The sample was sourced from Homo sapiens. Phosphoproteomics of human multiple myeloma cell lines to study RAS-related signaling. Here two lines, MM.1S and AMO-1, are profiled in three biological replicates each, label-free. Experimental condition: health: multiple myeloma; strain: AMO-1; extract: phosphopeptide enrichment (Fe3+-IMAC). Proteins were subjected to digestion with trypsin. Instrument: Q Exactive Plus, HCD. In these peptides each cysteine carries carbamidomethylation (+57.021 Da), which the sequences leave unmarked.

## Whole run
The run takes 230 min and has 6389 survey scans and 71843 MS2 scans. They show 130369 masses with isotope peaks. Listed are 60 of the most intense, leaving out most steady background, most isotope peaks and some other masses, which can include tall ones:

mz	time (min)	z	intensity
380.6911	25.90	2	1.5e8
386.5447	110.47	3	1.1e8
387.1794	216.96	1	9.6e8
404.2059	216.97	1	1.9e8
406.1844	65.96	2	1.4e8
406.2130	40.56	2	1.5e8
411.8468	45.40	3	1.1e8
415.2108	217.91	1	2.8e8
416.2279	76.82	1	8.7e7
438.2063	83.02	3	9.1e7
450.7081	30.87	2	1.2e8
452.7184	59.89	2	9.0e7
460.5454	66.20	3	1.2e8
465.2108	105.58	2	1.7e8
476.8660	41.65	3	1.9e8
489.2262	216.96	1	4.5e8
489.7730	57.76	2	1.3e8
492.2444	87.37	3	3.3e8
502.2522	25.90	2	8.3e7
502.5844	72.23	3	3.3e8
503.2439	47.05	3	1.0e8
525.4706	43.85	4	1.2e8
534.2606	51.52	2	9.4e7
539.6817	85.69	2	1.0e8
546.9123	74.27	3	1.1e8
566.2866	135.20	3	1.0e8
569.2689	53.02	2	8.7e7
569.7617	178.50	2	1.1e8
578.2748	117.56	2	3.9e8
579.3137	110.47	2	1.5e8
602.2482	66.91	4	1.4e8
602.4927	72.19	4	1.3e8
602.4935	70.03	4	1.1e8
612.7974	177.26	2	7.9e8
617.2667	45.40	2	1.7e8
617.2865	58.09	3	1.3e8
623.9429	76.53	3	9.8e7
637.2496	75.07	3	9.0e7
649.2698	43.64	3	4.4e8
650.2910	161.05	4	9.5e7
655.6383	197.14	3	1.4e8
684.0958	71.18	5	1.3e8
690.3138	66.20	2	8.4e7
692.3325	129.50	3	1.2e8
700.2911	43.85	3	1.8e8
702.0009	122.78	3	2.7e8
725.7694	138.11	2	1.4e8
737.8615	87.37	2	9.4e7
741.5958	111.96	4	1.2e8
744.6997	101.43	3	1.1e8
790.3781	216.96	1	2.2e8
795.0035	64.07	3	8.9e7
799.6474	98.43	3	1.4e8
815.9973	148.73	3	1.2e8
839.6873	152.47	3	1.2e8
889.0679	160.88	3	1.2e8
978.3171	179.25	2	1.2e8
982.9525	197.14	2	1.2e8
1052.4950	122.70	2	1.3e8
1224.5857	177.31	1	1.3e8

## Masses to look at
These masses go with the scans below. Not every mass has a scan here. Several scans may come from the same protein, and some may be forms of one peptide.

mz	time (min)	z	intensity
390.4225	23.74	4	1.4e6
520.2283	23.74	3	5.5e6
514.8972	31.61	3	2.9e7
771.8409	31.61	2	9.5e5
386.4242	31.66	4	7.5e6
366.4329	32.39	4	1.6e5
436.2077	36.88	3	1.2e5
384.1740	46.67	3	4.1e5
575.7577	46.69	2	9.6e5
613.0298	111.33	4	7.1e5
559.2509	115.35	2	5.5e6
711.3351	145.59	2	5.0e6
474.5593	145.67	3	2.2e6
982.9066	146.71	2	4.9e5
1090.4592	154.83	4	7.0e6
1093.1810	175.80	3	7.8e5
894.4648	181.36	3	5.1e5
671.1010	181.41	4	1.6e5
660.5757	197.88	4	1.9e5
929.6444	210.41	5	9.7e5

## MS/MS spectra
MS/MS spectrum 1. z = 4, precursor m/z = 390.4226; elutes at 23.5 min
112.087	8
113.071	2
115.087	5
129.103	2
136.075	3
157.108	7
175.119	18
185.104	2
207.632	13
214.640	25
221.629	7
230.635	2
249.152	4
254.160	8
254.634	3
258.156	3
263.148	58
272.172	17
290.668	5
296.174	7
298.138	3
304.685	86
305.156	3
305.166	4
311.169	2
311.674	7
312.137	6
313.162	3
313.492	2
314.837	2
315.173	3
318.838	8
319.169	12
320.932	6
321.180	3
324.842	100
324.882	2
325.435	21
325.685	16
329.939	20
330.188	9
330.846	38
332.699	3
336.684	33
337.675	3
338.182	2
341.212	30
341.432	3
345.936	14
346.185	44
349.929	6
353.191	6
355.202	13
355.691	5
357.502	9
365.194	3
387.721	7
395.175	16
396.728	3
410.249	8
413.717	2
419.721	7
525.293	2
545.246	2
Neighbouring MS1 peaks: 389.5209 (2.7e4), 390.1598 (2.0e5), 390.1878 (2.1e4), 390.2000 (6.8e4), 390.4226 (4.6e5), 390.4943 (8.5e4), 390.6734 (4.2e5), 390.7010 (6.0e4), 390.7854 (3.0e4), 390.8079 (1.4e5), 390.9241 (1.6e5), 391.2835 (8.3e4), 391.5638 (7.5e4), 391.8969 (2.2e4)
Best match: RRET(ph)PS(ph)PRPM(ox)R - high, 98%
Labelled peaks: y1 (175.119), y5^2 (336.684), b2^2 (157.108), b3^2 (221.629), b4^2 (312.137), y2-CH4SO (258.156), y5-CH4SO^2 (304.685), y7-H3PO4^2 (419.721), b4-H3PO4 (525.293), b4-H3PO4^2 (263.148), b5-H3PO4^2 (311.674), b6-H3PO4^2 (395.175), imm R-NH3 (112.087)

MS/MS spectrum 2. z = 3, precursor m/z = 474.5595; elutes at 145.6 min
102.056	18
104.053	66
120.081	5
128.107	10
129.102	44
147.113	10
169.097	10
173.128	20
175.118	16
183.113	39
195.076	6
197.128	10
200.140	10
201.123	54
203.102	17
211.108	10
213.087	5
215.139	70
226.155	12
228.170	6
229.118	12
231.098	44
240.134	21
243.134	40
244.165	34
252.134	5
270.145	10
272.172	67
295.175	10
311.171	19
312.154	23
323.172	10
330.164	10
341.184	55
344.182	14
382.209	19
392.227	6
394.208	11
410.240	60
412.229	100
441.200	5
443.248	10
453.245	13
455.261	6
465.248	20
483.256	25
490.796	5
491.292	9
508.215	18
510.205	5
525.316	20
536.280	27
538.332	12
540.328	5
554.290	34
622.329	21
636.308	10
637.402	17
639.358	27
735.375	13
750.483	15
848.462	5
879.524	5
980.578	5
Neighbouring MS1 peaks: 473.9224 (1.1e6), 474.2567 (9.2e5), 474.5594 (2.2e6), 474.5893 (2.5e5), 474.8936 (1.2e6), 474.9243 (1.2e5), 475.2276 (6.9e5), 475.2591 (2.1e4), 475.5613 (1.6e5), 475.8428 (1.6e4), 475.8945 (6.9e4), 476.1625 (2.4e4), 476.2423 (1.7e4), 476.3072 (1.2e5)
Best match: TPAAAAAMNLAS(ph)PR - high, 99%
Labelled peaks: y1 (175.118), y2 (272.172), y4 (510.205), y5^2 (312.154), b3 (270.145), b4 (341.184), b6 (483.256), b7 (554.290), y4-H3PO4 (412.229), y5-H3PO4 (525.316), y6-H3PO4 (639.358), b3-H2O (252.134), b4-H2O (323.172), b5-H2O (394.208), b6-H2O (465.248), b7-H2O (536.280), a6 (455.261), internal PAA (240.134), internal PAAA (311.171), internal PAAAA (382.209), internal PAAAAA (453.245), imm M (104.053)

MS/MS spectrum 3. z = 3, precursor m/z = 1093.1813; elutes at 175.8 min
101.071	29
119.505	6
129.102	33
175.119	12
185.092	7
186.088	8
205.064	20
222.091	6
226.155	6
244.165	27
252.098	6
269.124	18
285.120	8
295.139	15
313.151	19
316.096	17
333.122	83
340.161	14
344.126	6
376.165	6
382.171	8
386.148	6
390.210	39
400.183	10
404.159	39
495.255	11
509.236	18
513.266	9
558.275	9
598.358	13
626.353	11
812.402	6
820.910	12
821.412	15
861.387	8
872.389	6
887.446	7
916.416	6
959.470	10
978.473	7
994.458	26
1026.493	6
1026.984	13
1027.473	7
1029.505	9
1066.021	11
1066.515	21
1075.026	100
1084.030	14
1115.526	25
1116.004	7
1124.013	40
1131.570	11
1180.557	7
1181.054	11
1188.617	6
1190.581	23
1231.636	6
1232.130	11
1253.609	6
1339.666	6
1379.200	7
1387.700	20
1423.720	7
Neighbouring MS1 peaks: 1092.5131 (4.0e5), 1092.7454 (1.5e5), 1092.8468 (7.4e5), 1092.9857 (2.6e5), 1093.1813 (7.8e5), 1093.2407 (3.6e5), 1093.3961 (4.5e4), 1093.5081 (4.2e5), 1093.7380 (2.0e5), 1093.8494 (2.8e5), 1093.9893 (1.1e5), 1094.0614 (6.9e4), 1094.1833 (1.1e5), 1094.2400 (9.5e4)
Best match: M(ox)GQAPSQSLLPPAQDQPRS(ph)PVPSAFSDQSR via the M+2 peak - fairly high, 90%
Labelled peaks: y1 (175.119), y3 (390.210), y9 (994.458), y11 (1190.581), y20^2 (1124.013), y21^2 (1180.557), b2 (205.064), b3 (333.122), b4 (404.159), b9 (916.416), b10 (1029.505), y15-H3PO4^2 (820.910), y15-NH3^2 (861.387), y19-H3PO4^2 (1026.493), y20-H3PO4^2 (1075.026), y21-H3PO4^2 (1131.570), y26-H3PO4^2 (1387.700), b3-CH4SO (269.124), b3-NH3 (316.096), b4-CH4SO (340.161), b4-H2O (386.148), b22-H2O^2 (1181.054), a4 (376.165), internal PS (185.092), internal GQ (186.088), internal PSQ-H2O (295.139), internal PSQ (313.151), internal PSQS (400.183), internal PPAQD (509.236), internal PSQSL (513.266), internal PSQSLL (626.353), imm Q (101.071), y15-H3PO4^2 M+1 (821.412)

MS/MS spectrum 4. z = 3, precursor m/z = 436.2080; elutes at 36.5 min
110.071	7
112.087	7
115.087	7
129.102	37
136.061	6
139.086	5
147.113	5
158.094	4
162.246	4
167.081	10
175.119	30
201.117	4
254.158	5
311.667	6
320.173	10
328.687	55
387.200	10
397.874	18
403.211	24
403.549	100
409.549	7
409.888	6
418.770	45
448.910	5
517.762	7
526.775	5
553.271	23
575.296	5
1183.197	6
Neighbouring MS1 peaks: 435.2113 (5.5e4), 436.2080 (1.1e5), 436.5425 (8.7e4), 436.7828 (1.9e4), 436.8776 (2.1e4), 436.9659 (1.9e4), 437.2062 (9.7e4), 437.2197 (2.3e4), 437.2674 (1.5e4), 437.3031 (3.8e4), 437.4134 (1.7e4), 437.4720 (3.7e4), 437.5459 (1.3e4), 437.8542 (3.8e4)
Best match: RETPS(ph)PRPMR - high, 99%
Labelled peaks: y1 (175.119), y3 (403.211), y5^2 (328.687), b3 (387.200), y1-NH3 (158.094), y5-NH3^2 (320.173), y9-H3PO4^2 (526.775), b5-H3PO4 (553.271), b9-H3PO4^2 (517.762), precursor-H3PO4^3 (403.549), imm R-NH3 (112.087)

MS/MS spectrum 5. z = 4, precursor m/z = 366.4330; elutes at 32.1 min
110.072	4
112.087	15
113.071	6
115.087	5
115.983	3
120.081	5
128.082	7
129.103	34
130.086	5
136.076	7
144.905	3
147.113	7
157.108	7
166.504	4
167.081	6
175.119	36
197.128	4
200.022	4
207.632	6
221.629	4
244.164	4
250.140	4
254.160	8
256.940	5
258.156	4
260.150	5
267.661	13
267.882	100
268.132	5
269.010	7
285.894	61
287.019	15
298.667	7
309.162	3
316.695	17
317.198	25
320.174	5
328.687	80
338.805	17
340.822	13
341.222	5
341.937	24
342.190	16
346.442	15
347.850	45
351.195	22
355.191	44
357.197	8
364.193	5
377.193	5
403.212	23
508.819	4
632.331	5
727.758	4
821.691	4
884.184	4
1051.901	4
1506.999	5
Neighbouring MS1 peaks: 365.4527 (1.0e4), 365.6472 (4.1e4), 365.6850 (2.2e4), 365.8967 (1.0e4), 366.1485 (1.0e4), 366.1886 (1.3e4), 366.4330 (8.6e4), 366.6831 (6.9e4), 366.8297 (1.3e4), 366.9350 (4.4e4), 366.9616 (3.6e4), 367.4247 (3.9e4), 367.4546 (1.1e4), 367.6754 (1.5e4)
Compared with scan 1, the neutral mass is about 95.96 Da lighter. Recurring here: scan 1's b2^2, b3^2 and y1.
Best match: RRETPS(ph)PRPMR - medium, 75%; RRET(ph)PSPRPMR - very low, 20%
Too few site-determining ions to place the modification firmly.
Labelled peaks (best match): y1 (175.119), y3 (403.212), y5^2 (328.687), b2^2 (157.108), b3^2 (221.629), y5-NH3^2 (320.174), b6-H3PO4^2 (355.191), precursor-H3PO4^4 (341.937), imm R-NH3 (112.087), precursor-H3PO4^4 M+1 (342.190)

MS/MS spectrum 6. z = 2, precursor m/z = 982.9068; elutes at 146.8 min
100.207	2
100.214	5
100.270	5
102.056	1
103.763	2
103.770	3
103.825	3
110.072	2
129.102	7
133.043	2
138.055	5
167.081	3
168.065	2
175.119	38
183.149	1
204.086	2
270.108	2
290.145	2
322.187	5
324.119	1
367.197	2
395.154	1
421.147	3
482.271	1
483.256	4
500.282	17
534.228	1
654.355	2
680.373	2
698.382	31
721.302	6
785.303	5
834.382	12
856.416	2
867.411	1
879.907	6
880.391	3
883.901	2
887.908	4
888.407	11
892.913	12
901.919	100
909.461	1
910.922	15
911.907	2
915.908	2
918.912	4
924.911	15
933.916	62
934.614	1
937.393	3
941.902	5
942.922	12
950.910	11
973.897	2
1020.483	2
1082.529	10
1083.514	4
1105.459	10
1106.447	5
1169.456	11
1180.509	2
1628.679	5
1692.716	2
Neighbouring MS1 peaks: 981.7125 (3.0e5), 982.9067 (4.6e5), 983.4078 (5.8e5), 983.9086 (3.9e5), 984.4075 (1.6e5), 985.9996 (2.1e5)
Best match: M(ox)SCFSRPSMS(ph)PTPLDR - medium, 80%; M(ox)SCFSRPS(ph)MSPTPLDR - very low, 5%
Too few site-determining ions to place the modification firmly.
Labelled peaks (best match): y1 (175.119), y2 (290.145), y4 (500.282), y6 (698.382), y10 (1180.509), b6 (785.303), y4-H2O (482.271), y4-NH3 (483.256), y6-H2O (680.373), y10-H3PO4 (1082.529), b6-CH4SO (721.302), b10-H3PO4 (1169.456), b15-H3PO4 (1692.716), precursor-H3PO4^2 (933.916), precursor-CH4SO^2 (950.910), precursor-H2O^2 (973.897), imm C(cam) (133.043)

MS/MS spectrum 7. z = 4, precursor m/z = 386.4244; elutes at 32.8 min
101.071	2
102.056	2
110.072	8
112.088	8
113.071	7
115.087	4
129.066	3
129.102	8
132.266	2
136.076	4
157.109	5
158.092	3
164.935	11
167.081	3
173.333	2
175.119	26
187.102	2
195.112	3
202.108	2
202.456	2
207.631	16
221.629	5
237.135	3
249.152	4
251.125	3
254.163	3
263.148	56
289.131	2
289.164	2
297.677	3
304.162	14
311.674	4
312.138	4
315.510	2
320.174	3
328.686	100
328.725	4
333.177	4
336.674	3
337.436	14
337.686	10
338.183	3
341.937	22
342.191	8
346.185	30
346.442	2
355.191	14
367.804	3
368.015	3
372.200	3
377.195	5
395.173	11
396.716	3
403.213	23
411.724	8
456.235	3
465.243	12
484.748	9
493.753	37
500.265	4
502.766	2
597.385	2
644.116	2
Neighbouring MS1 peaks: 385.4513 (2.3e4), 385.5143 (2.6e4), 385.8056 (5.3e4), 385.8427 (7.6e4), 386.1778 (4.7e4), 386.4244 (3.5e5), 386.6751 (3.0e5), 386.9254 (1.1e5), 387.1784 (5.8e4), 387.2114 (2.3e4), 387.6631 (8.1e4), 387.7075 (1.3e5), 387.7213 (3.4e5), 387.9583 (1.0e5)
Compared with scan 1, the neutral mass is about 15.99 Da lighter. Shared peaks include scan 1's b2^2, b3^2, b4^2 and y1. Moved by the same mass, divided by the ion's charge: that scan's y5^2 to 328.686.
Best match: RRET(ph)PS(ph)PRPMR - high, 99%
Labelled peaks: y1 (175.119), y3 (403.213), y3^2 (202.108), y5^2 (328.686), b2^2 (157.109), b3^2 (221.629), b4^2 (312.138), y1-NH3 (158.092), y2-NH3 (289.131), y5-NH3^2 (320.174), y7-H3PO4^2 (411.724), b4-H3PO4^2 (263.148), b5-H3PO4^2 (311.674), b6-H3PO4^2 (395.173), internal PR (254.163), imm E (102.056), imm R-NH3 (112.088)

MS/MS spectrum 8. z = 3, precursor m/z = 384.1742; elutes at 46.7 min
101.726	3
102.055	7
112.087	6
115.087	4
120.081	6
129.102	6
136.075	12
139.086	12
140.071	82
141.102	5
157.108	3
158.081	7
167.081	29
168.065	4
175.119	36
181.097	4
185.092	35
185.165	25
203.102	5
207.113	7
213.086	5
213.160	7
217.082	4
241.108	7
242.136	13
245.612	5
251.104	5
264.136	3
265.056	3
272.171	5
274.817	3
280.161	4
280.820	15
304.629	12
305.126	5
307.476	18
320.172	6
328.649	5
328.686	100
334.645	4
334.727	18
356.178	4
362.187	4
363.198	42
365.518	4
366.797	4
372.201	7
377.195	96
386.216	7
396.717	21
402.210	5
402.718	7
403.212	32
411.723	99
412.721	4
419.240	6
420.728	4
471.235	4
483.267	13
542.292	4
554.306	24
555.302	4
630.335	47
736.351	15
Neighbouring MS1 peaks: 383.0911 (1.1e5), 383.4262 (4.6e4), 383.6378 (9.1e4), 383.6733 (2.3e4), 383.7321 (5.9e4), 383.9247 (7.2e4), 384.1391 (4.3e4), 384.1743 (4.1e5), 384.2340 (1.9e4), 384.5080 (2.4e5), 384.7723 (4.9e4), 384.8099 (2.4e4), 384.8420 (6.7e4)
Relative to scan 4, the neutral mass is about 156.10 Da lighter. The peaks in common include scan 4's y1, y3 and y5^2.
Best match: ETPS(ph)PRPMR - fairly high, 90%; ET(ph)PSPRPMR - very low, 5%
Too few site-determining ions to place the modification firmly.
Labelled peaks (best match): y1 (175.119), y3 (403.212), y4^2 (280.161), y5^2 (328.686), y7^3 (307.476), y1-H2O (157.108), y4-NH3 (542.292), y5-NH3^2 (320.172), y6-H3PO4^2 (363.198), y7-H3PO4^2 (411.723), b2-H2O (213.086), a1 (102.055), a2 (203.102), imm R-NH3 (112.087)

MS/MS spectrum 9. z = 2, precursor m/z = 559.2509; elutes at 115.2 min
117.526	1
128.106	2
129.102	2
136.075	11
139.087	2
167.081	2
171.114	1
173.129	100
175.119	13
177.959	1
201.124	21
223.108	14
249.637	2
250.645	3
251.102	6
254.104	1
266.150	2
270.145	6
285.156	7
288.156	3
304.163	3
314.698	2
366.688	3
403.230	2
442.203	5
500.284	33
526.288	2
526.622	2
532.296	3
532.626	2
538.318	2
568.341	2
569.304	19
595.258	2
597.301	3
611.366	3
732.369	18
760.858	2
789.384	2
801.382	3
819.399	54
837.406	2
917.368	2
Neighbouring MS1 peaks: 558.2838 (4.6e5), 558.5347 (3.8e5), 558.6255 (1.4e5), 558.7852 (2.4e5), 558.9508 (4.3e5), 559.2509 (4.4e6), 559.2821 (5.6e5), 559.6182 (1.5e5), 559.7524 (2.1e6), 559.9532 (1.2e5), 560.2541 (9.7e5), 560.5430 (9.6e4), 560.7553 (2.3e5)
Best match: SLSYS(ph)PVER - high, 99%
Labelled peaks: y1 (175.119), y2 (304.163), y3 (403.230), y4 (500.284), y4^2 (250.645), b2 (201.124), b3 (288.156), y5-H3PO4 (569.304), y5-H3PO4^2 (285.156), y6-H3PO4 (732.369), y6-H3PO4^2 (366.688), y7-H3PO4 (819.399), b3-H2O (270.145), a2 (173.129), internal SY-CO (223.108), internal SY (251.102), imm Y (136.075)

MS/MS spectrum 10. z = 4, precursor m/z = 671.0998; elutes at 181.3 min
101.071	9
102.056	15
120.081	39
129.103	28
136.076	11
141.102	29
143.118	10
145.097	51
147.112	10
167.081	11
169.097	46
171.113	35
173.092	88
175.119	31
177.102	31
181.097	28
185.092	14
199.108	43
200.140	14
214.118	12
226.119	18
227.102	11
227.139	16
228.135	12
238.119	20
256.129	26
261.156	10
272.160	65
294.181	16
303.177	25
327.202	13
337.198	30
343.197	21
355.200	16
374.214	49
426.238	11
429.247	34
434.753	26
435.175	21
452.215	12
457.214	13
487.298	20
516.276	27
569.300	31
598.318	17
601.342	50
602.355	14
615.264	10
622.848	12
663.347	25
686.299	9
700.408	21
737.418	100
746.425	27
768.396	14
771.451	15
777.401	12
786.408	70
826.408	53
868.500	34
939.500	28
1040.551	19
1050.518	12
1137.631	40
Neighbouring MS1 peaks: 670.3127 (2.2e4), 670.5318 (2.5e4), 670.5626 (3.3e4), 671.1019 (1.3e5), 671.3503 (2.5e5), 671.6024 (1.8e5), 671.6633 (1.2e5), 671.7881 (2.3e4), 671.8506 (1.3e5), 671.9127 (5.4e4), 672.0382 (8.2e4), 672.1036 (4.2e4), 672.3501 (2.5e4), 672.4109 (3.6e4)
Best match: TAVAPSAVNLADPRT(ph)PTAPAVNLAGAR - fairly high, 90%; TAVAPSAVNLADPRTPT(ph)APAVNLAGAR - very low, 5%
Too few site-determining ions to place the modification firmly.
Labelled peaks (best match): y1 (175.119), y3 (303.177), y4 (374.214), y5 (487.298), y6 (601.342), y7 (700.408), y8 (771.451), y9 (868.500), y9^2 (434.753), y12 (1137.631), y15^2 (786.408), b2 (173.092), b3 (272.160), b4 (343.197), b7 (598.318), y9-NH3^2 (426.238), y15-H3PO4^2 (737.418), y15-H2O^2 (777.401), a2 (145.097), internal AP-CO (141.102), internal AV-CO (143.118), internal PS-H2O (167.081), internal AP (169.097), internal AV (171.113), internal PT-H2O (181.097), internal PS (185.092), internal PT (199.108), internal NL-CO (200.140), internal VN (214.118), internal NL (228.135), internal APS-H2O (238.119), internal APS (256.129), internal VNL (327.202), internal VAPS (355.200), internal PRT(ph) (435.175)

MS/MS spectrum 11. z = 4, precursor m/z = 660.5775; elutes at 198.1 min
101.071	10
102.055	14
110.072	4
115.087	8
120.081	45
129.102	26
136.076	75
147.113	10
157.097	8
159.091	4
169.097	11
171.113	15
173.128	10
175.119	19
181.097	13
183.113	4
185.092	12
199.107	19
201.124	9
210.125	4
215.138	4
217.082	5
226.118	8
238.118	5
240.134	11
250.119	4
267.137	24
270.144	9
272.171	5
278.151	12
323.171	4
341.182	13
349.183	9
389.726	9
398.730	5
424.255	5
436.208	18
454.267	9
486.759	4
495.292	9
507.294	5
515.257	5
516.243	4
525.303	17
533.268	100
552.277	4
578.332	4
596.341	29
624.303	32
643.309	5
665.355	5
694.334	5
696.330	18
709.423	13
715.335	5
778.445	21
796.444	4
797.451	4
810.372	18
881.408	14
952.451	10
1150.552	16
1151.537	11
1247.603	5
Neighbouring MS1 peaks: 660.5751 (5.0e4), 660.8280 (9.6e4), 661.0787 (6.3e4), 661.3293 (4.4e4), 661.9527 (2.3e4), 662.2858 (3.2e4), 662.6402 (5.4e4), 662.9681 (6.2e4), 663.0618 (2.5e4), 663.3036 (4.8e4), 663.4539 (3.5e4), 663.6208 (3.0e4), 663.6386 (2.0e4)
Best match: TPAALAALSLTGSGT(ph)PPTAANYPSSSR - medium, 70%; TPAALAALSLTGS(ph)GTPPTAANYPSSSR - very low, 10%; TPAALAALS(ph)LTGSGTPPTAANYPSSSR - very low, 5%
Too few site-determining ions to place the modification firmly.
Labelled peaks (best match): y1 (175.119), y3 (349.183), y4 (436.208), y5 (533.268), y5^2 (267.137), y6 (696.330), y7 (810.372), y8 (881.408), y9 (952.451), y11 (1150.552), y12 (1247.603), y12^2 (624.303), b2 (199.107), b3 (270.144), b4 (341.182), b5 (454.267), b6 (525.303), b7 (596.341), b8 (709.423), y5-H2O (515.257), y5-NH3 (516.243), y14-H3PO4^2 (694.334), b2-H2O (181.097), b4-H2O (323.171), b6-H2O (507.294), b7-H2O (578.332), b9-H2O (778.445), a2 (171.113), internal PS-CO (157.097), internal PA (169.097), internal LS-CO (173.128), internal LS-H2O (183.113), internal PS (185.092), internal LS (201.124), internal LT (215.138), internal PAA (240.134), internal PAALA (424.255), internal PAALAA (495.292), internal PPTAAN (552.277), imm Y (136.076)

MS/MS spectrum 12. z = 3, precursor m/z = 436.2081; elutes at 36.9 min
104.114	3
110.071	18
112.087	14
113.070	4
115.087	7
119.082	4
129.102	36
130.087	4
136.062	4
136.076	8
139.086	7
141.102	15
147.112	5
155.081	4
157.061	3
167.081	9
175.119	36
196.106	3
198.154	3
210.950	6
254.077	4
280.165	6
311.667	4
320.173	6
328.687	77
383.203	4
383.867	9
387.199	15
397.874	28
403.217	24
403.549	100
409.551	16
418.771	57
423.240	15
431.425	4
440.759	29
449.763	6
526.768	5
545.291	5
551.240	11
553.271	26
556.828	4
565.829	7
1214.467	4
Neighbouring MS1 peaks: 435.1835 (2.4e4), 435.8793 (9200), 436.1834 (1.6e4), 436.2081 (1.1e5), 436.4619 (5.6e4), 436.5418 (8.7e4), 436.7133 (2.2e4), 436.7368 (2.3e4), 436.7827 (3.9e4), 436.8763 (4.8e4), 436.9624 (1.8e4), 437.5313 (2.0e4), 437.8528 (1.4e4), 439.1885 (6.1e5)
The same precursor as scan 4 and at about the same time. Shared peaks include that scan's b3, y1, y3 and y5^2.
Best match: RETPS(ph)PRPMR - high, 99%
Labelled peaks: y1 (175.119), y3 (403.217), y4^2 (280.165), y5^2 (328.687), b3 (387.199), y5-NH3^2 (320.173), y9-H3PO4^2 (526.768), b5-H3PO4 (553.271), precursor-H3PO4^3 (403.549), imm R-NH3 (112.087)

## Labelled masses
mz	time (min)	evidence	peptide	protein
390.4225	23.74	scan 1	RRET(ph)PS(ph)PRPM(ox)R	SRRM2
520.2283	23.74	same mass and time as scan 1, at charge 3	RRET(ph)PS(ph)PRPM(ox)R	SRRM2
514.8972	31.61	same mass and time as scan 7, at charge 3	RRET(ph)PS(ph)PRPMR	SRRM2
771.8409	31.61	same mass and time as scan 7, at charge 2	RRET(ph)PS(ph)PRPMR	SRRM2
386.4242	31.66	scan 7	RRET(ph)PS(ph)PRPMR	SRRM2
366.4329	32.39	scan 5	RRETPS(ph)PRPMR (site uncertain)	SRRM2
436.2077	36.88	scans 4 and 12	RETPS(ph)PRPMR	SRRM2
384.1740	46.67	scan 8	ETPS(ph)PRPMR (site uncertain)	SRRM2
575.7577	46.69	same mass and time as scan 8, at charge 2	ETPS(ph)PRPMR (site uncertain)	SRRM2
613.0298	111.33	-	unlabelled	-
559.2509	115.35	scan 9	SLSYS(ph)PVER	SRRM2
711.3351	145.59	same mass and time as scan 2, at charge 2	TPAAAAAMNLAS(ph)PR	SRRM2
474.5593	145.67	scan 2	TPAAAAAMNLAS(ph)PR	SRRM2
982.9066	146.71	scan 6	M(ox)SCFSRPSMS(ph)PTPLDR (site uncertain)	SRRM2
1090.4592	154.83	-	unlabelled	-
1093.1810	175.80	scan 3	M(ox)GQAPSQSLLPPAQDQPRS(ph)PVPSAFSDQSR via the M+2 peak	SRRM2
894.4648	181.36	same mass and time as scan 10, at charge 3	TAVAPSAVNLADPRT(ph)PTAPAVNLAGAR (site uncertain)	SRRM2
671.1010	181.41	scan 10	TAVAPSAVNLADPRT(ph)PTAPAVNLAGAR (site uncertain)	SRRM2
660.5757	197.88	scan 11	TPAALAALSLTGSGT(ph)PPTAANYPSSSR (site uncertain)	SRRM2
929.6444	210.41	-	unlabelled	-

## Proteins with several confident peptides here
- Scans 1, 2, 3, 4, 5, 6, 7, 8, 9, 10, 11 and 12: 9 peptides of Serine/arginine repetitive matrix protein 2 (SRRM2, Q9UQ35). These scans cover residues 2114-2129, 2261-2328, 2431-2460, 2690-2698 and 2735-2745 of its 2752 residues.